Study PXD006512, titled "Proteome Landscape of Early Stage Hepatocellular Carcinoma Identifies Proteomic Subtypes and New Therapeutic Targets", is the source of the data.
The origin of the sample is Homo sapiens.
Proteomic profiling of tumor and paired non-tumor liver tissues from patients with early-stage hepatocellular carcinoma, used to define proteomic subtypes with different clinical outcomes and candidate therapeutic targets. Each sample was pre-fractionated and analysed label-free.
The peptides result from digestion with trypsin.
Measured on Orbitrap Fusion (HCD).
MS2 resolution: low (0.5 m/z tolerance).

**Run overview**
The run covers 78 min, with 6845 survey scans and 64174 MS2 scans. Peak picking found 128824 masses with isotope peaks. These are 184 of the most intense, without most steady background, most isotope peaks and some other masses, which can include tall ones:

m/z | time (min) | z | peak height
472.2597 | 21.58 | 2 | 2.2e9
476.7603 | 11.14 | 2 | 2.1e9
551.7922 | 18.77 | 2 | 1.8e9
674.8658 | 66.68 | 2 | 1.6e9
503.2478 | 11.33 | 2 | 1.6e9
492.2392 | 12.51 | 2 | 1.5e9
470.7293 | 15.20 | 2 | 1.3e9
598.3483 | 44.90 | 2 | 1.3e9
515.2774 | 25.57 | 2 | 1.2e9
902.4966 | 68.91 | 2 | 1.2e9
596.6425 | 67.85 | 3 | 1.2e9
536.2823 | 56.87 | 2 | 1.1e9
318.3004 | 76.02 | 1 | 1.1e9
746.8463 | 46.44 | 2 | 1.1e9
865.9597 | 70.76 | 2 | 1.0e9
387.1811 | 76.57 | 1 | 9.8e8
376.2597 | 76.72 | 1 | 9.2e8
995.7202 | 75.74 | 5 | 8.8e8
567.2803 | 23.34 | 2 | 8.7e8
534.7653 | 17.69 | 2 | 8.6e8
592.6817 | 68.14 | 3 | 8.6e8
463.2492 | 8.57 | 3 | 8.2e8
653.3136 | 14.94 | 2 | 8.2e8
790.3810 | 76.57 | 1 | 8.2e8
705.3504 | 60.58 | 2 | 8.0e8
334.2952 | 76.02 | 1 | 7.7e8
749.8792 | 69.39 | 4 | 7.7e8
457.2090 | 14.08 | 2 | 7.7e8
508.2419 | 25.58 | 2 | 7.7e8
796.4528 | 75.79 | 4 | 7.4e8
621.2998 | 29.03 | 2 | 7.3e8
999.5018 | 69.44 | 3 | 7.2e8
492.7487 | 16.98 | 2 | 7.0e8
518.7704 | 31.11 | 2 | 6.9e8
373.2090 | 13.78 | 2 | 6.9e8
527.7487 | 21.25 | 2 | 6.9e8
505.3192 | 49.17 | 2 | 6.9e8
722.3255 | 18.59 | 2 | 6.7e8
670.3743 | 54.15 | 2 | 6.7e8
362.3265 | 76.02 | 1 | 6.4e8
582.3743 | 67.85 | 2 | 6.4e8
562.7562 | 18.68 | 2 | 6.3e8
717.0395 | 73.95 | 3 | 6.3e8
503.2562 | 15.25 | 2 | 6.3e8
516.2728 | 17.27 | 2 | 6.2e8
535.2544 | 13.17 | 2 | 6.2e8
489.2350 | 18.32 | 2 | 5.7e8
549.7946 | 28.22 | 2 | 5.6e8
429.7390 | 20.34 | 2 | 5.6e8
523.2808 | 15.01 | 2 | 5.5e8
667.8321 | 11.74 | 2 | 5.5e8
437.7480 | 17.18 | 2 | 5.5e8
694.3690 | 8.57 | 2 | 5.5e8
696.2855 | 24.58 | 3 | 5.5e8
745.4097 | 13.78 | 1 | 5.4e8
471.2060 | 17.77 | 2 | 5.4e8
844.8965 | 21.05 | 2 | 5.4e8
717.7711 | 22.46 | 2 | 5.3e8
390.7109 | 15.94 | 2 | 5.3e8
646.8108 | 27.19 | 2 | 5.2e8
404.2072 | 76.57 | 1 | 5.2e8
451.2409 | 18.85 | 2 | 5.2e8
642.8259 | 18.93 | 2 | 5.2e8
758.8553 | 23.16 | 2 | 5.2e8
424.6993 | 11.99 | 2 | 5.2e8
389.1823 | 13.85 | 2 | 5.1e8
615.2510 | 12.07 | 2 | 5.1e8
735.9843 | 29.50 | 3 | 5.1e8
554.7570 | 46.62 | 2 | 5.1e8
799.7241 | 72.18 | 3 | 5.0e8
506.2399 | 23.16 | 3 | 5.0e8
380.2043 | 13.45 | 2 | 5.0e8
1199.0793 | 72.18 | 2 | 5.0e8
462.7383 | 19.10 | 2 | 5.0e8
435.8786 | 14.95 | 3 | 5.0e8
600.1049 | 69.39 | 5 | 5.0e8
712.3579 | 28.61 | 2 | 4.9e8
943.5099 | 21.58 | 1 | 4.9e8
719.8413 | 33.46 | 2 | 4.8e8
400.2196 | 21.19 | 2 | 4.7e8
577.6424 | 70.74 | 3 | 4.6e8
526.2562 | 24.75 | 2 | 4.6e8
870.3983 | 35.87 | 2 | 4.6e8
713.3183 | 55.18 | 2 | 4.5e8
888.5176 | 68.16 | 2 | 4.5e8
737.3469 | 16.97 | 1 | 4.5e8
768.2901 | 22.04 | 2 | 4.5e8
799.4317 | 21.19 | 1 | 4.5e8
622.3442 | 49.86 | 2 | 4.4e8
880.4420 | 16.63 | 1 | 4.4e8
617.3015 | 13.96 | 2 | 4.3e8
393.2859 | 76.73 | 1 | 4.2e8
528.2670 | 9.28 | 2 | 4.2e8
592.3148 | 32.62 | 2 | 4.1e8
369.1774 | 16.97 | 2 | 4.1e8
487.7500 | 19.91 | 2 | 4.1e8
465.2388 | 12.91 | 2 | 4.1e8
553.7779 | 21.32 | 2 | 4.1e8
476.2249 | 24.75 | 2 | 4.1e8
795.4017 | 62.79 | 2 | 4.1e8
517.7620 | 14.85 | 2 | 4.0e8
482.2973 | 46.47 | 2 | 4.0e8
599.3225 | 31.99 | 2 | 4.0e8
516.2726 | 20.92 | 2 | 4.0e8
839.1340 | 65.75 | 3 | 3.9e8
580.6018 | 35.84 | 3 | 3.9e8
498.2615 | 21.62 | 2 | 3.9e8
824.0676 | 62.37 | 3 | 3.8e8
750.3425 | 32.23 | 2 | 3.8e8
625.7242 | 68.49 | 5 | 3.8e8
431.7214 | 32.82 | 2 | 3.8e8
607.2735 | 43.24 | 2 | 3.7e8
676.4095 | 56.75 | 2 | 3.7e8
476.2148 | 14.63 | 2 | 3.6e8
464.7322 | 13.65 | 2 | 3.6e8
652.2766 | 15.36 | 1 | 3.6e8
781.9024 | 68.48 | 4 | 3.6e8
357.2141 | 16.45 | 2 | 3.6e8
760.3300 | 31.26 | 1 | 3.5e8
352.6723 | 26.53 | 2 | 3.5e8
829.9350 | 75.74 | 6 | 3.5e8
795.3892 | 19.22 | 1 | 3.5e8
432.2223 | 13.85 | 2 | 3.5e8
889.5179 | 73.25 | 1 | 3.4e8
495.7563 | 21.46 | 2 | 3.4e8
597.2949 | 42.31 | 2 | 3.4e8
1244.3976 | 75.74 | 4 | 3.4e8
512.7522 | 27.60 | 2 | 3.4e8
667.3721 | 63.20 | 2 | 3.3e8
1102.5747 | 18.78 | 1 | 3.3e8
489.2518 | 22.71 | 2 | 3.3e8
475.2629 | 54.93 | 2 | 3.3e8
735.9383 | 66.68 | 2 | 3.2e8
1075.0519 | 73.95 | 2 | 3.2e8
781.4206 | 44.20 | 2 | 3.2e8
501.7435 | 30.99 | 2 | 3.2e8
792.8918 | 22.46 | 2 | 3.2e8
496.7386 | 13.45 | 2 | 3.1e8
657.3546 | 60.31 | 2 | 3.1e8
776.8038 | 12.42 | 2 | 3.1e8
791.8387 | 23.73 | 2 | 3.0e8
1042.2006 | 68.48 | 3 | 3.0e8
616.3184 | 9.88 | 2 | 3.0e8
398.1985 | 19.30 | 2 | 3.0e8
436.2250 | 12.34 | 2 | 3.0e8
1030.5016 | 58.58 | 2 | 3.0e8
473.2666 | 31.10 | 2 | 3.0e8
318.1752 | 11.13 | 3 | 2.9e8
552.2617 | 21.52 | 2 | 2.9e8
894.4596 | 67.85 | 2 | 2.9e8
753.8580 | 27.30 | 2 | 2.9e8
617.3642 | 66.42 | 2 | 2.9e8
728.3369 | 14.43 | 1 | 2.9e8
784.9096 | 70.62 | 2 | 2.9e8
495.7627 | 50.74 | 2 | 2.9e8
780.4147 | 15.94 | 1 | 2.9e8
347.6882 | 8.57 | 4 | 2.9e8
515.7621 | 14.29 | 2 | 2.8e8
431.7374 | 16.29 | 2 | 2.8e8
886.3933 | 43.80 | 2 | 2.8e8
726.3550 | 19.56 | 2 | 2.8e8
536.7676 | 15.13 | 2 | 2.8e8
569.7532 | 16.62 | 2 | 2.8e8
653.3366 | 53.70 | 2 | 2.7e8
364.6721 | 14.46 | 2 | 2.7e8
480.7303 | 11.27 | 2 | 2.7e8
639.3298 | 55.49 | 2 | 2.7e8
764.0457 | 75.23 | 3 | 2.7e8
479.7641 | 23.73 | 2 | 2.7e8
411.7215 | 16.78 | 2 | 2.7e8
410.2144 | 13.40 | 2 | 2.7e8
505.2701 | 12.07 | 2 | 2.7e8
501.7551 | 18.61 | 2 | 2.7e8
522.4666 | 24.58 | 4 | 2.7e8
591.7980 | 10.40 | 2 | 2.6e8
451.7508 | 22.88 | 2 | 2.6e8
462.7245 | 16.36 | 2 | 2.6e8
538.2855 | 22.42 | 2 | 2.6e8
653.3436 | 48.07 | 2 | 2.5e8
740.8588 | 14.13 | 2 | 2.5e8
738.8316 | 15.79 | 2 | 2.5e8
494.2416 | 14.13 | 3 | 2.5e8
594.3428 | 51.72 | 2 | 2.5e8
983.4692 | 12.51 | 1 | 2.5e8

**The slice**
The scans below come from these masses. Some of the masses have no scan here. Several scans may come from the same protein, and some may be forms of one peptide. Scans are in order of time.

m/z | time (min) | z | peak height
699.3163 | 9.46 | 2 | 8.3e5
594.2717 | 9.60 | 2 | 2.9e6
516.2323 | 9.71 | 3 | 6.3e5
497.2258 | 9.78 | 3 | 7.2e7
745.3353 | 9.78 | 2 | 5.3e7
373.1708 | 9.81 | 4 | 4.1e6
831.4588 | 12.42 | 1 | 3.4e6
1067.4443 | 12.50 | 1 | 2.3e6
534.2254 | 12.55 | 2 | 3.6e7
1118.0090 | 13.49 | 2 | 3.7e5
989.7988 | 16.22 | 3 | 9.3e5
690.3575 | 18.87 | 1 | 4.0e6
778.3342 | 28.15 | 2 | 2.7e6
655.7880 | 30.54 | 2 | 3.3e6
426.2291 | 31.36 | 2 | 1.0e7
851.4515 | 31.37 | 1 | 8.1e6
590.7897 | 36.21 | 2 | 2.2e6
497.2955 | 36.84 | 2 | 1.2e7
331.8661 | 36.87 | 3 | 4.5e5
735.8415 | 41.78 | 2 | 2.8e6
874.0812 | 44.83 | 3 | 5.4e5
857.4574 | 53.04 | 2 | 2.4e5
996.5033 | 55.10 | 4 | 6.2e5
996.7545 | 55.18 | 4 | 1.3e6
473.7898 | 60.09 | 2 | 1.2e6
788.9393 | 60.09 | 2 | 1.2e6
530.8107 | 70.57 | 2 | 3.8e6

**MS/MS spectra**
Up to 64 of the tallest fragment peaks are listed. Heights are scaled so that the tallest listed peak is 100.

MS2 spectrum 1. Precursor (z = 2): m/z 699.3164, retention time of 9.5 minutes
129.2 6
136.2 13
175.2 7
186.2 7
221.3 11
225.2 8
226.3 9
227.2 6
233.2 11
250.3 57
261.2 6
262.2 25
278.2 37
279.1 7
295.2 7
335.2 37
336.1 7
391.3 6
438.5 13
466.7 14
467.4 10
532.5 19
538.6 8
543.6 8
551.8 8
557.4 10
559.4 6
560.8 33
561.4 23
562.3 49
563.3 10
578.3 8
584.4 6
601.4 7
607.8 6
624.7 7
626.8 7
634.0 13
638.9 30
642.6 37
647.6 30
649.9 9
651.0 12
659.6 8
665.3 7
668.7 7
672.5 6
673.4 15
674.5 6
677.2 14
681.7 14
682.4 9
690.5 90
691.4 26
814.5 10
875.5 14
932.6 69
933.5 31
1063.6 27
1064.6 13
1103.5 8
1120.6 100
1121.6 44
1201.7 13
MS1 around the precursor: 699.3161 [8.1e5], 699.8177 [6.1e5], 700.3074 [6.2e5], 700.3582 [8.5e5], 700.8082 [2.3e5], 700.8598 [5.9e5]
What each peak is: y1 +R 175.2; y2 +S 262.2; y3 +E 391.3; y5 +GN 562.3; y7++ +K[+57.0215]Q 438.5; y8 +G 932.6; y9 +M 1063.6; y9++ 532.5; y10 +G 1120.6; y10++ 560.8; y11++ +Y 642.6; b2 +NY 278.2; b3 +G 335.2; y6-H2O 672.5; y6-NH3 673.4; y10-NH3 1103.5; y10-H2O++ 551.8; b2-NH3 261.2; a2 250.3; y7 or b8-H2O 875.5; immonium Y 136.2; y5 iso1 563.3; y6-NH3 iso1 674.5; y8 iso1 933.5; y9 iso1 1064.6; y10 iso1 1121.6
Sequence: NYGMGK[+57.0215]QGNESR - more likely than not
Source protein: Cytochrome P450 2E1 (CYP2E1, P05181), if the peptide is right

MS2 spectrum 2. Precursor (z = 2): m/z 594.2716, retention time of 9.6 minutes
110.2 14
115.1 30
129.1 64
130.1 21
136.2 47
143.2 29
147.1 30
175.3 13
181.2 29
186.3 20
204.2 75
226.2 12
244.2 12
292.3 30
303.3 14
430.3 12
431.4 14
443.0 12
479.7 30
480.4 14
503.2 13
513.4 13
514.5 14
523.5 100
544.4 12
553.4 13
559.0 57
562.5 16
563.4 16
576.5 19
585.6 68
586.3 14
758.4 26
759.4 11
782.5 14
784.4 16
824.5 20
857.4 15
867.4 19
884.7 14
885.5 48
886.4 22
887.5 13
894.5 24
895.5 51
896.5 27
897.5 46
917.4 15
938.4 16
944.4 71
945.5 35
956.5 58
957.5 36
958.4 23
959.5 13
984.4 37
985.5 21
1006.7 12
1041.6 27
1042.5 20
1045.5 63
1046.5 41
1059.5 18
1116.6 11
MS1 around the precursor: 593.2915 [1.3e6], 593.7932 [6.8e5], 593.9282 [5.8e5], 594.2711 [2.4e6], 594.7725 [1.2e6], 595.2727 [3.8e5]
What each peak is: y1 +K 147.1; y2 +G 204.2; y3 +V 303.3; y6 +TAT 576.5; y8 +E[+21.9819]C[+57.0215] 887.5; y9 +G 944.4; y10 +T 1045.5; y10++ 523.5; y11 +A 1116.6; y11++ 559.0; b2 +AA 143.2; b3 +T 244.2; b8 784.4; b9 +T 885.5; b10 +V 984.4; b11 +G 1041.6; y1-H2O 129.1; y2-H2O 186.3; b3-H2O 226.2; b9-H2O 867.4; a2 115.1; precursor-H2O++ 585.6; b9 iso1 886.4; y9 iso1 945.5; b10 iso1 985.5; b11 iso1 1042.5; y10 iso1 1046.5
Sequence: AATGEC[+57.0215]TATVGK, carrying a sodium ion in place of a proton (+21.982 Da) at an undetermined site - highly likely
Source protein: Kininogen-1 (KNG1, P01042)

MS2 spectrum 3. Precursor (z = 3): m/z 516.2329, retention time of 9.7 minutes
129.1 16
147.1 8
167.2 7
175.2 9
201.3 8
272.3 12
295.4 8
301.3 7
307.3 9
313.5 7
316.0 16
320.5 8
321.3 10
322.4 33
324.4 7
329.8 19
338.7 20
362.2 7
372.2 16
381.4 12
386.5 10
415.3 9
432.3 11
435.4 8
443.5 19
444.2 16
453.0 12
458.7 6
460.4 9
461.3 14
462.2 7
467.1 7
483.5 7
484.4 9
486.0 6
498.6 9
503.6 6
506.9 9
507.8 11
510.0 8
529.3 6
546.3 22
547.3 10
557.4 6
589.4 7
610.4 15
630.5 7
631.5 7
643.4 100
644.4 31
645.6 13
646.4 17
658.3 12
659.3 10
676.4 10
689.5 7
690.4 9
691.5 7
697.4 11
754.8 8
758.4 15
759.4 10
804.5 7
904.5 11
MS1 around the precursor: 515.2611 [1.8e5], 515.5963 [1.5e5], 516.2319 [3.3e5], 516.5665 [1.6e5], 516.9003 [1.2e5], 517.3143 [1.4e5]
What each peak is: y1 +R 175.2; y2 +P 272.3; y3 +C[+57.0215] 432.3; y4 +N 546.3; y5 +P 643.4; y5++ 322.4; y6 +D 758.4; b3 +EH[+57.0215]H 461.3; b4 +Q 589.4; b4++ 295.4; b5 +S 676.4; b5++ 338.7; b7 +LD 904.5; b7++ 453.0; y4-NH3 529.3; y4 iso1 547.3; y5 iso1 644.4
Sequence: EH[+57.0215]HQSLDPNC[+57.0215]PR - about even / EHH[+57.0215]QSLDPNC[+57.0215]PR - less likely / E[+57.0215]HHQSLDPNC[+57.0215]PR - less likely
Positional isomers that this scan does not fully resolve.
Source protein: Cytochrome P450 2E1 (CYP2E1, P05181), if the peptide is right

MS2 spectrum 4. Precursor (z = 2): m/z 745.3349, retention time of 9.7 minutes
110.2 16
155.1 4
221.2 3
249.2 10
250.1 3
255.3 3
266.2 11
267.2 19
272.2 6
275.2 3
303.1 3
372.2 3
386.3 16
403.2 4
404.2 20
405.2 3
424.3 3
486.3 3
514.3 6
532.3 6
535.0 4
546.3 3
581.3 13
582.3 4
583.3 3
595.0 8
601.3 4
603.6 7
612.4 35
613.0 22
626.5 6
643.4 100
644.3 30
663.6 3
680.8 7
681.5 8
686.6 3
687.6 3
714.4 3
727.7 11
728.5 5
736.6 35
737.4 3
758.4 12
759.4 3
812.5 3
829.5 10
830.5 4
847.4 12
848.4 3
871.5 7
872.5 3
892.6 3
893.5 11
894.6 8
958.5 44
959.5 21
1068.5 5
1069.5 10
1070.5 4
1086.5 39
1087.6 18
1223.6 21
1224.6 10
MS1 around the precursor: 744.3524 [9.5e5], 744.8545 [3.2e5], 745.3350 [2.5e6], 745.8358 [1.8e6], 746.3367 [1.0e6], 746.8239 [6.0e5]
What each peak is: y2 +PR 272.2; y4 +NC[+57.0215] 546.3; y5 +P 643.4; y6 +D 758.4; y7 +L 871.5; y8 +S 958.5; y9 +Q 1086.5; y10 +H 1223.6; y10++ 612.4; y11++ +H 680.8; b2 +EH 267.2; b3 +H 404.2; b4 +Q 532.3; b7 +SLD 847.4; y2-NH3 255.3; y9-H2O 1068.5; y9-NH3 1069.5; b2-H2O 249.2; b3-H2O 386.3; b4-H2O 514.3; b5-H2O 601.3; b6-H2O 714.4; b7-H2O 829.5; precursor-H2O++ 736.6; immonium H 110.2; b3 iso1 405.2; y5 iso1 644.3; y6 iso1 759.4; b7 iso1 848.4; y7 iso1 872.5; y8 iso1 959.5; y9-NH3 iso1 1070.5; y9 iso1 1087.6; y10 iso1 1224.6
Sequence: EHHQSLDPNC[+57.0215]PR - almost certain
Source protein: Cytochrome P450 2E1 (CYP2E1, P05181)

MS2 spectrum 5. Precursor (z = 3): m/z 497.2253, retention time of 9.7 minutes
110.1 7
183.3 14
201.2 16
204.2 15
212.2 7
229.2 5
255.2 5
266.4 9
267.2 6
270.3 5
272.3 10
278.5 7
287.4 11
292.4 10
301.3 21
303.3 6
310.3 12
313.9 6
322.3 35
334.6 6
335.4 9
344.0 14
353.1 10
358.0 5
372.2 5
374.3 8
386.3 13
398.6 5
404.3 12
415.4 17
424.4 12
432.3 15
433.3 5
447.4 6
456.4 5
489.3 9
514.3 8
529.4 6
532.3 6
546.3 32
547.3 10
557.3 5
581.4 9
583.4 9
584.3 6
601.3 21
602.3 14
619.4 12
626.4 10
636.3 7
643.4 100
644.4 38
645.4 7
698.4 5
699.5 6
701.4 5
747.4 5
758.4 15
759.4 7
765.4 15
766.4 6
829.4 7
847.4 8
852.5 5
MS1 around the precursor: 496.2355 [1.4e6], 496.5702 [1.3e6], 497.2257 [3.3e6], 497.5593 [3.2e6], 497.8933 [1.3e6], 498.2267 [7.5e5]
The same neutral mass as scan 4, in a different charge state and at about the same time. Shared peaks include scan 4's b3, b4, b7, y2, y4, y5 and y6.
What each peak is: y2 +PR 272.3; y3 +C[+57.0215] 432.3; y4 +N 546.3; y5 +P 643.4; y5++ 322.3; y6 +D 758.4; b3 +EHH 404.3; b4 +Q 532.3; b5 +S 619.4; b5++ 310.3; b7 +LD 847.4; b7++ 424.4; y4-NH3 529.4; y5-NH3 626.4; b3-H2O 386.3; b4-H2O 514.3; b7-H2O 829.4; immonium H 110.1; y3 iso1 433.3; y4 iso1 547.3; y5 iso1 644.4; y6 iso1 759.4
Sequence: EHHQSLDPNC[+57.0215]PR - almost certain
Source protein: Cytochrome P450 2E1 (CYP2E1, P05181)

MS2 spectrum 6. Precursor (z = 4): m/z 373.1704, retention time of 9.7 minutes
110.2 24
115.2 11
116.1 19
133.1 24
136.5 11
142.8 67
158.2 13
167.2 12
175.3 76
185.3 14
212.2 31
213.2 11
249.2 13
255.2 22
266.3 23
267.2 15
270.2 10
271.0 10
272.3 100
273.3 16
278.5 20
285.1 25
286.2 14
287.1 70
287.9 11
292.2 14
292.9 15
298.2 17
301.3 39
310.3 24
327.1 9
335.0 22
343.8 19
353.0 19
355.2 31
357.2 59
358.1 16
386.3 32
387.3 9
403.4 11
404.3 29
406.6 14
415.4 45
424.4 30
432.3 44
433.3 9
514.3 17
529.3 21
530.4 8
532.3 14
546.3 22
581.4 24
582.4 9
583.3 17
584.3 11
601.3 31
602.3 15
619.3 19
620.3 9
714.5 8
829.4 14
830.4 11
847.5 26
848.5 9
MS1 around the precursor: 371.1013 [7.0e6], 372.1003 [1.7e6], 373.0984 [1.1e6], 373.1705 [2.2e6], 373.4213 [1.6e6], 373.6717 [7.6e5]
The same neutral mass as scan 5, in a different charge state and at about the same time. Recurring here: scan 5's b4, b5, b5++, b7, b7++, y2, y3 and y4.
What each peak is: y1 +R 175.3; y2 +P 272.3; y3 +C[+57.0215] 432.3; y4 +N 546.3; b3 +EHH 404.3; b4 +Q 532.3; b5 +S 619.3; b5++ 310.3; b7 +LD 847.5; b7++ 424.4; y1-NH3 158.2; y2-NH3 255.2; y4-NH3 529.3; b2-H2O 249.2; b3-H2O 386.3; b4-H2O 514.3; b6-H2O 714.5; b7-H2O 829.4; b7-H2O++ 415.4; immonium H 110.2; b3-H2O iso1 387.3; y3 iso1 433.3; y4-NH3 iso1 530.4; b5 iso1 620.3; b7 iso1 848.5
Sequence: EHHQSLDPNC[+57.0215]PR - almost certain
Source protein: Cytochrome P450 2E1 (CYP2E1, P05181)

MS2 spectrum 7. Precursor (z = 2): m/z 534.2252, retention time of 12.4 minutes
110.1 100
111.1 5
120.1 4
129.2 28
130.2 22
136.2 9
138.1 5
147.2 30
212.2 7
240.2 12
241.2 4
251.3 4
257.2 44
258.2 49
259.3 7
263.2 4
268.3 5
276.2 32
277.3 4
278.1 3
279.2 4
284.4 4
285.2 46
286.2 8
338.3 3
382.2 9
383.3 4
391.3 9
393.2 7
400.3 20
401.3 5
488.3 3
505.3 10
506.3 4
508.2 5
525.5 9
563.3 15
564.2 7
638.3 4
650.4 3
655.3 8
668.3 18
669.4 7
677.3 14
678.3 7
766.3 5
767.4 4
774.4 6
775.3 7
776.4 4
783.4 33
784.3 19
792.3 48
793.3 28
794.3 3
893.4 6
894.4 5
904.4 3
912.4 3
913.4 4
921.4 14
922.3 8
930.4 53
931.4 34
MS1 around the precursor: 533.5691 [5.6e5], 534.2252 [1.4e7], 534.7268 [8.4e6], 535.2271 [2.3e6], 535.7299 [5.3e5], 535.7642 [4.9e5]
What each peak is: y1 +K 147.2; y2 +E 276.2; y3 +D 391.3; y4 +N 505.3; y5 +Y 668.3; y6 +D 783.4; y7 +F 930.4; b2 +HF 285.2; b3 +D 400.3; b4 +Y 563.3; b5 +N 677.3; b6 +D 792.3; b7 +E 921.4; y1-H2O 129.2; y2-H2O 258.2; y4-NH3 488.3; y5-H2O 650.4; y6-NH3 766.3; y7-H2O 912.4; y7-NH3 913.4; b3-H2O 382.2; b6-H2O 774.4; b6-NH3 775.3; b7-NH3 904.4; a2 257.2; a7 893.4; precursor-H2O++ 525.5; immonium F 120.1; immonium Y 136.2; b3 iso1 401.3; y4 iso1 506.3; b4 iso1 564.2; y5 iso1 669.4; b5 iso1 678.3; b6-NH3 iso1 776.4; y6 iso1 784.3; b6 iso1 793.3; b7 iso1 922.3; y7 iso1 931.4
Sequence: HFDYNDEK - almost certain
Source protein: Cytochrome P450 2E1 (CYP2E1, P05181)

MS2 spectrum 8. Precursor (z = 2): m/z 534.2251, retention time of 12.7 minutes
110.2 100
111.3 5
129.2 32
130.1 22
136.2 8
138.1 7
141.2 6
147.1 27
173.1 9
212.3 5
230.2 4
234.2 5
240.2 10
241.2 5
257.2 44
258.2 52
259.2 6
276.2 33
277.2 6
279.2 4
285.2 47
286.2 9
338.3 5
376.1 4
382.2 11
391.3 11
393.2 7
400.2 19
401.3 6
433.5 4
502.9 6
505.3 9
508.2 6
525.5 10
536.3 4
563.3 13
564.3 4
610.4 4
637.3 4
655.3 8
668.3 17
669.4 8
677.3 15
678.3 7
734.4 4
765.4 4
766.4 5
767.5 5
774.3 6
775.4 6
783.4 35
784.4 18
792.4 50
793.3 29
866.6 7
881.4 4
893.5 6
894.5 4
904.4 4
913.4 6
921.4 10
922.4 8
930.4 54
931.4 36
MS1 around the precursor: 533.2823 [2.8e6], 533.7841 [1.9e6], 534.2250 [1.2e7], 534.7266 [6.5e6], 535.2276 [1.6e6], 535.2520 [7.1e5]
Same precursor as scan 7 and at about the same time. The peaks in common include scan 7's b7, y1, y2, y3, y4, y5, y6 and y7.
What each peak is: y1 +K 147.1; y2 +E 276.2; y3 +D 391.3; y4 +N 505.3; y5 +Y 668.3; y6 +D 783.4; y7 +F 930.4; b2 +HF 285.2; b3 +D 400.2; b4 +Y 563.3; b5 +N 677.3; b6 +D 792.4; b7 +E 921.4; y1-H2O 129.2; y2-H2O 258.2; y6-H2O 765.4; y6-NH3 766.4; y7-NH3 913.4; b3-H2O 382.2; b6-H2O 774.3; b6-NH3 775.4; b7-NH3 904.4; a2 257.2; precursor-H2O++ 525.5; immonium Y 136.2; b3 iso1 401.3; b4 iso1 564.3; y5 iso1 669.4; b5 iso1 678.3; y6 iso1 784.4; b6 iso1 793.3; y7 iso1 931.4
Sequence: HFDYNDEK - almost certain
Source protein: Cytochrome P450 2E1 (CYP2E1, P05181)

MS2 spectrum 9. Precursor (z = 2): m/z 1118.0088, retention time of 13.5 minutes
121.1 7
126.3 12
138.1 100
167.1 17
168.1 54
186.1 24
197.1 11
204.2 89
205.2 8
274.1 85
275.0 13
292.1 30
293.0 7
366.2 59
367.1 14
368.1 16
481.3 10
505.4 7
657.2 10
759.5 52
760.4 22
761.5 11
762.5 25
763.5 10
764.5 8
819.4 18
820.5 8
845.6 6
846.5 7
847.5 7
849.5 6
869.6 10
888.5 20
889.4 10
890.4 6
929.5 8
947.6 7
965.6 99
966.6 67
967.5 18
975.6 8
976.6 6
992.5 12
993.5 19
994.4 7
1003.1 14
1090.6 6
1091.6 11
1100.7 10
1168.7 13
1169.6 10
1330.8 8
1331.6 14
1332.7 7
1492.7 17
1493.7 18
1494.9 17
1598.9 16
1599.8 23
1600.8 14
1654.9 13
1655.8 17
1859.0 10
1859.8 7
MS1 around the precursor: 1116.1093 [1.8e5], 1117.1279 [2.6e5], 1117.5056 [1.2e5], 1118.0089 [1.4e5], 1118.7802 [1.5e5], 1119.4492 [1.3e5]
What each peak is: y4 505.4; y8 888.5; y10 +TT 1090.6; b3 +TEH 368.1; b4 +L 481.3; y19-H2O++ 993.5; y8 iso1 889.4
Sequence: TEHLASSSEDSTTPSAQTQEK via the M+1 peak - about even
Source protein: Kininogen-1 (KNG1, P01042), if the peptide is right

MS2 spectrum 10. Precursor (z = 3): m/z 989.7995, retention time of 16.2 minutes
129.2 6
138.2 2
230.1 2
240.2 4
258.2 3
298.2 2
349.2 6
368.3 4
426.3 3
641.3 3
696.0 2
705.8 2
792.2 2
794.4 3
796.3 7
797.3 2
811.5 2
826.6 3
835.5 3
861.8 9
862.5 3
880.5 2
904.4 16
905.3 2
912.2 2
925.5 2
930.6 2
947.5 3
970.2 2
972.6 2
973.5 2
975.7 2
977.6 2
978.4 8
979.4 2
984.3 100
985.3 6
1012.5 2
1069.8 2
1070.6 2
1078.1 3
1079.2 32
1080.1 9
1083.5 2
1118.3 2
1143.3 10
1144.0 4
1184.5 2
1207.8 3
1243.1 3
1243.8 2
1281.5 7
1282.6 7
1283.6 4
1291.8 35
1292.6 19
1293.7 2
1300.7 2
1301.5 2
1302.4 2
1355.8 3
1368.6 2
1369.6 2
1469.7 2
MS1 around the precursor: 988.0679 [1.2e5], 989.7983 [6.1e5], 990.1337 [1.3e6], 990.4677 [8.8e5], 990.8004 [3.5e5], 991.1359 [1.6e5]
What each peak is: y3 +SSR 349.2; y8 796.3; y11 +ATD 1083.5; y12 +T 1184.5; y13 +P 1281.5; y13++ 641.3; y14 +S 1368.6; y15 +T 1469.7; y22++ 1079.2; y23++ +K 1143.3; y24++ +E 1207.8; y25++ +A 1243.1; y26++ +P 1291.8; y26+++ 861.8; y27++ +K 1355.8; y27+++ 904.4; b2 +QE 258.2; b19++ 978.4; y26-H2O++ 1282.6; b2-H2O 240.2; b3-H2O 368.3; b7-NH3 794.4; y8 iso1 797.3; y14 iso1 1369.6
Sequence: QEKPAEKPAETPVATSPTATDSTSGDSSR + a sodium ion in place of a proton (+21.982 Da) (site open) - highly likely
Source protein: UV excision repair protein RAD23 homolog B (RAD23B, P54727)

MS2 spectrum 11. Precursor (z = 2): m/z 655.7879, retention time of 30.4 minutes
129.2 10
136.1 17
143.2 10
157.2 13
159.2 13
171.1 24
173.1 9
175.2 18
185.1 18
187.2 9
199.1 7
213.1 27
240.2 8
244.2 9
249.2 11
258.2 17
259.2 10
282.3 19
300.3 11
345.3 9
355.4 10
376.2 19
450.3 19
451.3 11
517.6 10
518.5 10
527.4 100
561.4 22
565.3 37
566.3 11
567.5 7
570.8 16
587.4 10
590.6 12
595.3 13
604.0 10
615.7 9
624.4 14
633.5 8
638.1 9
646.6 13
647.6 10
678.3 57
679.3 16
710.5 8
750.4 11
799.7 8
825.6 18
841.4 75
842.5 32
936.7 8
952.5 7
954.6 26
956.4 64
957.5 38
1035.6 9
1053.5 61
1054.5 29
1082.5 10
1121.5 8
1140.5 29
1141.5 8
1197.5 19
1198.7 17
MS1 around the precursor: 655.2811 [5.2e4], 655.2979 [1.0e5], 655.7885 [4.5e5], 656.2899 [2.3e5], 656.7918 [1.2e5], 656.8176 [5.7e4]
What each peak is: y1 +R 175.2; y3 +C[+57.0215]D 450.3; y4 +D 565.3; y5 +I 678.3; y6 +Y 841.4; y7 +D 956.4; y8 +P 1053.5; y8++ 527.4; y9 +S 1140.5; y9++ 570.8; y10 +G 1197.5; b2 +LG 171.1; b3 +S 258.2; b4 +P 355.4; y1-H2O 157.2; b3-H2O 240.2; a2 143.2; immonium Y 136.1; y4 iso1 566.3; y5 iso1 679.3; y6 iso1 842.5; y7 iso1 957.5; y8 iso1 1054.5; y9 iso1 1141.5; y10 iso1 1198.7
Sequence: LGSPDYIDC[+57.0215]DR - almost certain
Source protein: 6-phosphofructo-2-kinase/fructose-2,6-bisphosphatase 1 (PFKFB1, P16118)

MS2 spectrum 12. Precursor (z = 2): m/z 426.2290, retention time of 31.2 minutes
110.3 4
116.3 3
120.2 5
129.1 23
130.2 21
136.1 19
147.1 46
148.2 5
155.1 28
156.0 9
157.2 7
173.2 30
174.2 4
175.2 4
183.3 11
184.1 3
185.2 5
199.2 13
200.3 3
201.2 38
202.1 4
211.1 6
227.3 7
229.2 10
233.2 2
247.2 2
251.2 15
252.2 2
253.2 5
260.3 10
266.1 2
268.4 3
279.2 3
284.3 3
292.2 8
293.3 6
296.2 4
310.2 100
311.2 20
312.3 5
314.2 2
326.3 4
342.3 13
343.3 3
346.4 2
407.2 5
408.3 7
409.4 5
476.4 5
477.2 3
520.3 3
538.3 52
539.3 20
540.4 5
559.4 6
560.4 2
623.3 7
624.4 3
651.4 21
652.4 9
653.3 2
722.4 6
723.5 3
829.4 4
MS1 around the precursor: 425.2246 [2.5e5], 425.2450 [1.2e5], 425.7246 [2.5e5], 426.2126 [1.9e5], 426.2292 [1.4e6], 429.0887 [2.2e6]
What each peak is: y1 +K 147.1; y2 +Y 310.2; y4 +LD 538.3; y5 +L 651.4; y6 +A 722.4; b2 +EA 201.2; b3 +L 314.2; y1-H2O 129.1; y2-H2O 292.2; y3-H2O 407.2; y3-NH3 408.3; y4-H2O 520.3; b2-H2O 183.3; b3-H2O 296.2; a2 173.2; immonium Y 136.1; y4 iso1 539.3; y5 iso1 652.4; y6 iso1 723.5
Sequence: EALLDYK - almost certain
Source protein: Cytochrome P450 2E1 (CYP2E1, P05181)

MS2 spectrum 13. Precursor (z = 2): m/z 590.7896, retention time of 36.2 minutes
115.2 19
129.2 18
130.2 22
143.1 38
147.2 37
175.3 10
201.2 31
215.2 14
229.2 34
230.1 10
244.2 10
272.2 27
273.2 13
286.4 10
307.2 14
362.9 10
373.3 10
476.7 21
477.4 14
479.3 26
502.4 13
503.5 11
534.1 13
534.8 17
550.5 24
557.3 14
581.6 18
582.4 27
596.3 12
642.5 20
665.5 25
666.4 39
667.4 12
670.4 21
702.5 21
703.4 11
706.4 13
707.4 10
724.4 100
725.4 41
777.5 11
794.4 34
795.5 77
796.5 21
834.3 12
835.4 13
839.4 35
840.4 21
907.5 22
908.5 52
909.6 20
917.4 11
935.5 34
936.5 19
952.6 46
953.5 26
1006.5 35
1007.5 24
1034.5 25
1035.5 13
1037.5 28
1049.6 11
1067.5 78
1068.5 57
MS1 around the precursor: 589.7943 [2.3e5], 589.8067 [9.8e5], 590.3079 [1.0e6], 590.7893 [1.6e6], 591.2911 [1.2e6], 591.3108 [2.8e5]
What each peak is: y1 +K 147.2; y6 724.4; y6++ 362.9; y7 +D 839.4; y8 +I 952.6; y9 +D 1067.5; b2 +ID 229.2; b7 834.3; b8 +T 935.5; b9 +V 1034.5; y1-H2O 129.2; y1-NH3 130.2; y6-H2O 706.4; b8-H2O 917.4; a2 201.2; a8 907.5; y6 iso1 725.4; y7 iso1 840.4; b8 iso1 936.5; y8 iso1 953.5; b9 iso1 1035.5; y9 iso1 1068.5
Sequence: IDIDPEETVK plus a sodium ion in place of a proton (+21.982 Da), site not determined - highly likely
Source protein: UV excision repair protein RAD23 homolog B (RAD23B, P54727)

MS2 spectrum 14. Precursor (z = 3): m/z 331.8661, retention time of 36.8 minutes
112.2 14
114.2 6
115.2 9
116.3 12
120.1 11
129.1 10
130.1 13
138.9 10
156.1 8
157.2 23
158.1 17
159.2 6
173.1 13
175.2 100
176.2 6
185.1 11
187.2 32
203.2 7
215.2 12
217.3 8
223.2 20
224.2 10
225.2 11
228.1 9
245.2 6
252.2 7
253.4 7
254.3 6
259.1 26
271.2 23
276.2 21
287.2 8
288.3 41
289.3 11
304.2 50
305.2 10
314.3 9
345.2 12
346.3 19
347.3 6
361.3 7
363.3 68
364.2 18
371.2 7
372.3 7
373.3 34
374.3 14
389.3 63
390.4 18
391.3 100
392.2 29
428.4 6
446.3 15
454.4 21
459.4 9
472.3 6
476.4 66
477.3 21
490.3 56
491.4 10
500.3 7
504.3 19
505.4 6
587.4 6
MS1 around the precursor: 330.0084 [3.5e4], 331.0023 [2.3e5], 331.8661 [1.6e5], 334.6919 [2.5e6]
What each peak is: y1 +R 175.2; y2 +L 288.3; y3 +T 389.3; y4 +T 490.3; b2 +RF 304.2; b3 +S 391.3; b4 +L 504.3; y1-H2O 157.2; y2-NH3 271.2; y3-H2O 371.2; y3-NH3 372.3; y4-H2O 472.3; b2-NH3 287.2; b3-H2O 373.3; b5-H2O 587.4; a1 129.1; a2 276.2; a3 363.3; immonium F 120.1; y3 iso1 390.4; b3 iso1 392.2; y4 iso1 491.4; b4 iso1 505.4
Sequence: RFSLTTLR - almost certain
Source protein: Cytochrome P450 2E1 (CYP2E1, P05181) (or a close relative)

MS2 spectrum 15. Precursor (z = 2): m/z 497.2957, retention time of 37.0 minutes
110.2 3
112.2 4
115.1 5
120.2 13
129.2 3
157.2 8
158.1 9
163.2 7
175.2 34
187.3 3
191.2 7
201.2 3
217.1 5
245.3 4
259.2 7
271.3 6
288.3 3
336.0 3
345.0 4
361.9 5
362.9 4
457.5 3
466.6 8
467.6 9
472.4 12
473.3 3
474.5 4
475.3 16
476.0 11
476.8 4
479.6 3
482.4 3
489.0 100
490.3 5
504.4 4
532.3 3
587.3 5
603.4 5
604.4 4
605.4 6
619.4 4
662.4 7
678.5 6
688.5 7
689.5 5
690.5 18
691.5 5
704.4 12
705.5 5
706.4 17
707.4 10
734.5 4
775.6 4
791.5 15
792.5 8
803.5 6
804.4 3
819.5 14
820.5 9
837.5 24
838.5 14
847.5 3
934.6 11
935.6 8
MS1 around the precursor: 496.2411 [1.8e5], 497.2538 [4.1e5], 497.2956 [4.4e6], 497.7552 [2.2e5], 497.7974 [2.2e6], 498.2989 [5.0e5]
The same neutral mass as scan 14, in a different charge state and at about the same time. Shared peaks include that scan's b4, y1, y2 and y4.
What each peak is: y1 +R 175.2; y2 +L 288.3; y4 +TT 490.3; y5 +L 603.4; y6 +S 690.5; y7 +F 837.5; b4 504.4; b5 +T 605.4; b6 +T 706.4; b7 +L 819.5; y1-H2O 157.2; y1-NH3 158.1; y2-NH3 271.3; y4-H2O 472.4; b5-H2O 587.3; a1 129.2; a7 791.5; immonium F 120.2; y6 iso1 691.5; b6 iso1 707.4; b7 iso1 820.5; y7 iso1 838.5
Sequence: RFSLTTLR - almost certain
Source protein: Cytochrome P450 2E1 (CYP2E1, P05181) (or a close relative)

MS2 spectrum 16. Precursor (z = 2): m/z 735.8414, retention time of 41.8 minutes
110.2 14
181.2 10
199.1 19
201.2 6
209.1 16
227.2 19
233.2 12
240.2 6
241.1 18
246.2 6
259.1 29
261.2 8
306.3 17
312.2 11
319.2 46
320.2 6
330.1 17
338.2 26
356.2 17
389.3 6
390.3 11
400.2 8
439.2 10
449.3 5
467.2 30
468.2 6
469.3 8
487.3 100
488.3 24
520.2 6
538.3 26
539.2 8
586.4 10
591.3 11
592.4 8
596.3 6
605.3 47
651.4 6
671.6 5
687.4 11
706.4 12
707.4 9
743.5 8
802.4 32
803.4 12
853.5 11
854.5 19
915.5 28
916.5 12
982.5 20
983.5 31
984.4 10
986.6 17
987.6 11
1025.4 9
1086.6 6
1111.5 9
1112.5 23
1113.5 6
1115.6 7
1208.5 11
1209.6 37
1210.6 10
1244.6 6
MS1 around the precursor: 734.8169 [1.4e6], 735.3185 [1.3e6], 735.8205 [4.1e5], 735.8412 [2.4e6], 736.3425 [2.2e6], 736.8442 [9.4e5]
What each peak is: y2 +HY 319.2; y3 +A 390.3; y4 +P 487.3; y5 +V 586.4; y6 +T 687.4; y7 +D 802.4; y8 +L 915.5; y9 +A 986.6; y10 +E 1115.6; y11 +E 1244.6; y12++ +P 671.6; b2 +EP 227.2; b3 +E 356.2; y4-H2O 469.3; y8-H2O++ 449.3; b2-H2O 209.1; b3-H2O 338.2; b4-H2O 467.2; b5-H2O 538.3; b6-H2O 651.4; a2 199.1; immonium H 110.2; b4-H2O iso1 468.2; y4 iso1 488.3; y7 iso1 803.4; y8 iso1 916.5; y9 iso1 987.6
Sequence: EPEEALDTVPAHY - almost certain
Source protein: 6-phosphofructo-2-kinase/fructose-2,6-bisphosphatase 1 (PFKFB1, P16118)

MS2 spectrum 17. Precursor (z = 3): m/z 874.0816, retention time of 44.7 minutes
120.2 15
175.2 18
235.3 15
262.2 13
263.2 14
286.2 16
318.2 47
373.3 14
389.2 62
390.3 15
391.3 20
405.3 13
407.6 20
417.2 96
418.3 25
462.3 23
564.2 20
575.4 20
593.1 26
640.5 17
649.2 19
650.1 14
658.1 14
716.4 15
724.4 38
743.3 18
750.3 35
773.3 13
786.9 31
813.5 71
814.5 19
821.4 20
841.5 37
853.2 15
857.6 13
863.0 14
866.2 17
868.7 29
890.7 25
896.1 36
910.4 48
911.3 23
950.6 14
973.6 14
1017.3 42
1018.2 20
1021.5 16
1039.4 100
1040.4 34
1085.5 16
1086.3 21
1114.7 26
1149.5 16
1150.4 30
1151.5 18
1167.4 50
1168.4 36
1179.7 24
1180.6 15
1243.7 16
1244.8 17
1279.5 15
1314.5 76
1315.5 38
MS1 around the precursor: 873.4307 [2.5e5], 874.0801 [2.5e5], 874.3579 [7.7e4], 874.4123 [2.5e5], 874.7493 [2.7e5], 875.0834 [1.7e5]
What each peak is: -
Sequence: not identified

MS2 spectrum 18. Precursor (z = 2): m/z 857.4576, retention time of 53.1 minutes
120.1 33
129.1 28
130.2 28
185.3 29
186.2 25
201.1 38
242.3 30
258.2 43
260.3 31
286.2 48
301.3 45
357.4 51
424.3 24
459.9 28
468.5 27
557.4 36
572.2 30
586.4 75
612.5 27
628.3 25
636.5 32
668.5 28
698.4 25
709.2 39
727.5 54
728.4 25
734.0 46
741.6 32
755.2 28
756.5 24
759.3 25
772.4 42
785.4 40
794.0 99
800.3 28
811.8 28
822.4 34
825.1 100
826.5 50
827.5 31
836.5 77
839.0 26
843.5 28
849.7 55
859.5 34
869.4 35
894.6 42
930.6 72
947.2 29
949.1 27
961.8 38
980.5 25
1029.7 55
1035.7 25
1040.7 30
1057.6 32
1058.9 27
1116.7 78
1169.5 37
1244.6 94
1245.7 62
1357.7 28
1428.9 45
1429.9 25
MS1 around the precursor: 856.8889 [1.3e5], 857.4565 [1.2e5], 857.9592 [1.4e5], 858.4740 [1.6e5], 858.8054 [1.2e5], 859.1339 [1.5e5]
What each peak is: y4 586.4; y5 +W 772.4; y6 +A 843.5; y7 +S 930.6; y8 +V 1029.7; y9 +S 1116.7; y10 +Q 1244.6; y11 +I 1357.7; y12 +A 1428.9; b2 +WV 286.2; b3 +A 357.4; b6-NH3 668.5; a2 258.2; a7 756.5; y10 iso1 1245.7; y12 iso1 1429.9
Sequence: WVAIQSVSAWPEK[+57.0215]R - more likely than not
Source protein: Cytosolic non-specific dipeptidase (CNDP2, Q96KP4), if the peptide is right

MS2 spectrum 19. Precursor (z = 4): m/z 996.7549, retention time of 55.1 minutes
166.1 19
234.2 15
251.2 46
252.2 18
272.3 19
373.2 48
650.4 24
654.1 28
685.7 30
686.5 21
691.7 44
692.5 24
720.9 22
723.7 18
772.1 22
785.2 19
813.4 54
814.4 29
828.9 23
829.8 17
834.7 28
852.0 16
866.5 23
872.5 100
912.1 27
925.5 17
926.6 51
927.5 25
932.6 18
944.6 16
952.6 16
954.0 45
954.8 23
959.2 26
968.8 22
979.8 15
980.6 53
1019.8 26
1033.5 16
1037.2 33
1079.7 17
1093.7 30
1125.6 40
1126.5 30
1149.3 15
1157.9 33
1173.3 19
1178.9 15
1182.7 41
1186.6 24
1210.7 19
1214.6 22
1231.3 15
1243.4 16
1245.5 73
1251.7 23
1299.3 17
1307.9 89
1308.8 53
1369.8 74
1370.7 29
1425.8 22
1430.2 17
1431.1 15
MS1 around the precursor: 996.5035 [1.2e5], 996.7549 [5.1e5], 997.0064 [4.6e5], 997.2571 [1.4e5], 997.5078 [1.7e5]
What each peak is: y2 +PR 272.3; y3 +T 373.2; y5 +NY 650.4; y6 +Y 813.4; y7 +L 926.6; y9 +QA 1125.6; y11 +PF 1369.8; b2 +IH 251.2; b18++ 1037.2; b18+++ 691.7; b19++ +I 1093.7; b20++ +Q 1157.9; b21++ +G 1186.6; b22++ +G 1214.6; b23++ +G 1243.4; b24++ +E 1307.9; b24+++ 872.5; b26+++ +PF 954.0; y6 iso1 814.4; y7 iso1 927.5; y9 iso1 1126.5; y11 iso1 1370.7
Sequence: IHSLSSNKPQRPVFTHENIQGGGEPFQALYNYTPR via the M+1 peak - highly likely
Source protein: Sorbin and SH3 domain-containing protein 2 (SORBS2, O94875)

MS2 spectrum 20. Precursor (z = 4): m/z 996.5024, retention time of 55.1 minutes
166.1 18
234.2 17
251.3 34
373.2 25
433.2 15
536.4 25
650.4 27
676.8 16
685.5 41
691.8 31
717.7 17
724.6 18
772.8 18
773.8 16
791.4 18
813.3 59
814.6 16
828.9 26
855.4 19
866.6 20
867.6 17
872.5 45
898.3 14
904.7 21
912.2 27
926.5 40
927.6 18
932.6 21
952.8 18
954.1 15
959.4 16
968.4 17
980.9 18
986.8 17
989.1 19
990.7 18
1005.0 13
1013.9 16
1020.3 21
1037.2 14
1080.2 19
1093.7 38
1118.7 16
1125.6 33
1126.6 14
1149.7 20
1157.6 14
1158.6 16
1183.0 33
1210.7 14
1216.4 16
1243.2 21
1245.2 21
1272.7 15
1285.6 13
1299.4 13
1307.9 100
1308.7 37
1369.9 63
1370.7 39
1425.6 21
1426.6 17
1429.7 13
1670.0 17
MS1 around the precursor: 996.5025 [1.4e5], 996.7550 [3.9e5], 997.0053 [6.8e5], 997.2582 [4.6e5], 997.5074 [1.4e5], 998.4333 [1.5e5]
What each peak is: y3 +TPR 373.2; y4 +Y 536.4; y5 +N 650.4; y6 +Y 813.3; y7 +L 926.5; y9 +QA 1125.6; y10 +F 1272.7; y11 +P 1369.9; y11++ 685.5; y15 1670.0; y33+++ 1245.2; b2 +IH 251.3; b18++ 1037.2; b18+++ 691.8; b19++ +I 1093.7; b20++ +Q 1157.6; b21+++ +G 791.4; b23++ +GG 1243.2; b24++ +E 1307.9; b24+++ 872.5; b25+++ +P 904.7; b26++ +F 1429.7; b4-H2O 433.2; y7 iso1 927.6; y9 iso1 1126.6; y11 iso1 1370.7
Sequence: IHSLSSNKPQRPVFTHENIQGGGEPFQALYNYTPR - almost certain
Source protein: Sorbin and SH3 domain-containing protein 2 (SORBS2, O94875)

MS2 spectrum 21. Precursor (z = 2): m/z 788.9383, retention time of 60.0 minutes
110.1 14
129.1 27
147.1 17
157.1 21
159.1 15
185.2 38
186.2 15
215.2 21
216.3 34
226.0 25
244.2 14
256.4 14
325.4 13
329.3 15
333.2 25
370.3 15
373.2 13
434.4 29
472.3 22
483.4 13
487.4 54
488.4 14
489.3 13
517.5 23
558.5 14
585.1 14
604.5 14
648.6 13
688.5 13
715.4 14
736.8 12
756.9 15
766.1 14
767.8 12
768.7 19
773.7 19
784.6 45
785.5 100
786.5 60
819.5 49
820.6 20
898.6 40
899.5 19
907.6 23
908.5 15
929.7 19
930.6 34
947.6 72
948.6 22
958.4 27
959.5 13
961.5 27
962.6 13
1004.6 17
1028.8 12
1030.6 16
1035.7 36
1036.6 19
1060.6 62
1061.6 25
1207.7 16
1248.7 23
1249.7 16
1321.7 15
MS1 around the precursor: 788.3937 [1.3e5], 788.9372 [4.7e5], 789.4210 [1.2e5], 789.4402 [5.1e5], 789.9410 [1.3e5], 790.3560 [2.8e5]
What each peak is: y1 +K 147.1; y4 +SSL 434.4; y8 819.5; y9 +Q 947.6; y10 +I 1060.6; y11 +F 1207.7; y12 +N 1321.7; b2 +AL 185.2; b4 +AN 370.3; b5 +F 517.5; b10 1030.6; y1-H2O 129.1; y3-H2O 329.3; y7-NH3 715.4; a2 157.1; y6 or y11++ 604.5; y8 iso1 820.6; y9 iso1 948.6; y10 iso1 1061.6
Sequence: ALANFIQSQGISSLK - almost certain
Source protein: 6-phosphofructo-2-kinase/fructose-2,6-bisphosphatase 1 (PFKFB1, P16118)

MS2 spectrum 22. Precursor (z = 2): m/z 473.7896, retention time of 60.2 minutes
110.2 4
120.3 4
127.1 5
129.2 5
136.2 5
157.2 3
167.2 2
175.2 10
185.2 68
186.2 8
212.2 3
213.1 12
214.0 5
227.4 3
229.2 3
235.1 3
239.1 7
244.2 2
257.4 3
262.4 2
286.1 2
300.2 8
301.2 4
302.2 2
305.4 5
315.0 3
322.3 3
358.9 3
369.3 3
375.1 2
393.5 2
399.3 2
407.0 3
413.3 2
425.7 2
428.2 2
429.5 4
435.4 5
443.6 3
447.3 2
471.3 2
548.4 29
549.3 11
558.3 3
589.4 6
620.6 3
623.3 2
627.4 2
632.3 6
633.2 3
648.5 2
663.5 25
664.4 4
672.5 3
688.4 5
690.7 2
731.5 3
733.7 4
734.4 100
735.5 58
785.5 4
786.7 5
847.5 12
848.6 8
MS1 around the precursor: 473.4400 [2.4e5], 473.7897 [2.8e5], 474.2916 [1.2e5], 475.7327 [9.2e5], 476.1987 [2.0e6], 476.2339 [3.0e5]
What each peak is: y1 +R 175.2; y2 +F 322.3; y3 +L 435.4; y4 +I 548.4; y5 +D 663.5; y6 +A 734.4; y7 +I 847.5; b2 +VI 213.1; b4 +AD 399.3; y1-H2O 157.2; a2 185.2; y4 iso1 549.3; y5 iso1 664.4; y6 iso1 735.5; y7 iso1 848.6
Sequence: VIADILFR - almost certain
Source protein: Cytochrome P450 2E1 (CYP2E1, P05181)

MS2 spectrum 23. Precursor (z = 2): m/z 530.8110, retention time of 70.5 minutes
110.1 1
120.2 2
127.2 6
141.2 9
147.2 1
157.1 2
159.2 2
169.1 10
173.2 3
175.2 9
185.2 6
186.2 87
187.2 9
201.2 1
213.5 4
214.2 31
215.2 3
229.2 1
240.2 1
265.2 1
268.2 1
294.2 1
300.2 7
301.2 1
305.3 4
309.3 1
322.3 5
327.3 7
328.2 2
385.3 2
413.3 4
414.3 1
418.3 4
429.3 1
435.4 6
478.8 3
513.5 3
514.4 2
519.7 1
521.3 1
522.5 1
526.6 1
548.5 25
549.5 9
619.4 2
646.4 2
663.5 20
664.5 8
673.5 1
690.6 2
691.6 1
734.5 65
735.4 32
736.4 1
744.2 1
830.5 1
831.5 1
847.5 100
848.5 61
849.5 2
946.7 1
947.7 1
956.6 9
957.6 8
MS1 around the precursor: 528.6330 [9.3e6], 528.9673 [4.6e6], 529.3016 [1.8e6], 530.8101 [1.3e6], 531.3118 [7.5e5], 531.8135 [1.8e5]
Against scan 22, this peptide measures about 114.04 Da heavier. Recurring here: scan 22's y1, y2, y3, y4, y5, y6 and y7. Moved by the same mass: scan 22's b2 to 327.3 (b3 here), b4 to 513.5 (b5 here).
What each peak is: y1 +R 175.2; y2 +F 322.3; y3 +L 435.4; y4 +I 548.5; y5 +D 663.5; y6 +A 734.5; y7 +I 847.5; b2 +NV 214.2; b3 +I 327.3; b5 +AD 513.5; y1-H2O 157.1; y2-NH3 305.3; y3-NH3 418.3; a2 186.2; immonium F 120.2; y4 iso1 549.5; y5 iso1 664.5; y6 iso1 735.4; y7 iso1 848.5
Sequence: NVIADILFR - almost certain
Source protein: Cytochrome P450 2E1 (CYP2E1, P05181)

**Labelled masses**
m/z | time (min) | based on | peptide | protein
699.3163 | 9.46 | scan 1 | NYGMGK[+57.0215]QGNESR (uncertain) | CYP2E1, if the peptide is right
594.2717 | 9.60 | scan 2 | AATGEC[+57.0215]TATVGK + a sodium ion in place of a proton (+21.982 Da) (site open) | KNG1
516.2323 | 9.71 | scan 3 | EH[+57.0215]HQSLDPNC[+57.0215]PR (uncertain) | CYP2E1, if the peptide is right
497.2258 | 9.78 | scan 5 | EHHQSLDPNC[+57.0215]PR | CYP2E1
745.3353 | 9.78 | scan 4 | EHHQSLDPNC[+57.0215]PR | CYP2E1
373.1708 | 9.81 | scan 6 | EHHQSLDPNC[+57.0215]PR | CYP2E1
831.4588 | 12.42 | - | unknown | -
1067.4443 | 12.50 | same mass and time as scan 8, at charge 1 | HFDYNDEK | CYP2E1
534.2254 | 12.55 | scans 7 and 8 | HFDYNDEK | CYP2E1
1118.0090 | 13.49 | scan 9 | TEHLASSSEDSTTPSAQTQEK via the M+1 peak (uncertain) | KNG1, if the peptide is right
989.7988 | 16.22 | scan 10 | QEKPAEKPAETPVATSPTATDSTSGDSSR with a sodium ion in place of a proton (+21.982 Da); the site is not settled | RAD23B
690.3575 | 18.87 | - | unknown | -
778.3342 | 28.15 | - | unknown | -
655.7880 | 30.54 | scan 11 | LGSPDYIDC[+57.0215]DR | PFKFB1
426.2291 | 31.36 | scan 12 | EALLDYK | CYP2E1
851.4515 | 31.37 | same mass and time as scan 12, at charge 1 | EALLDYK | CYP2E1
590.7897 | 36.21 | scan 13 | IDIDPEETVK and a sodium ion in place of a proton (+21.982 Da), position not fixed by the fragments | RAD23B
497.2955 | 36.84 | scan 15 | RFSLTTLR | CYP2E1 (or a close relative)
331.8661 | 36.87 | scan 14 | RFSLTTLR | CYP2E1 (or a close relative)
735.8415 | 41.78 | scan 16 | EPEEALDTVPAHY | PFKFB1
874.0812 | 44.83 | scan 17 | unknown | -
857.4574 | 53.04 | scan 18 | WVAIQSVSAWPEK[+57.0215]R (uncertain) | CNDP2, if the peptide is right
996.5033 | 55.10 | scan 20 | IHSLSSNKPQRPVFTHENIQGGGEPFQALYNYTPR | SORBS2
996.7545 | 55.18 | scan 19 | IHSLSSNKPQRPVFTHENIQGGGEPFQALYNYTPR via the M+1 peak | SORBS2
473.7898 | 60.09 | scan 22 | VIADILFR | CYP2E1
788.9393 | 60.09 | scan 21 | ALANFIQSQGISSLK | PFKFB1
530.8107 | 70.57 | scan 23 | NVIADILFR | CYP2E1

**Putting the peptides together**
- Scans 4, 5, 6, 7, 8, 12, 14, 15, 22 and 23: 6 peptides of Cytochrome P450 2E1 (CYP2E1, P05181). These scans cover residues 88-94, 127-134, 178-186, 188-195 and 252-263 of its 493 residues. 1 of the peptides could also come from a close relative. Scans 1 and 3 may belong here too.
- Scans 10 and 13: 2 peptides of UV excision repair protein RAD23 homolog B (RAD23B, P54727). These scans cover residues 15-24 and 145-173 of its 409 residues.
- Scans 11, 16 and 21: 3 peptides of 6-phosphofructo-2-kinase/fructose-2,6-bisphosphatase 1 (PFKFB1, P16118). These scans cover residues 176-186, 286-300 and 459-471 of its 471 residues.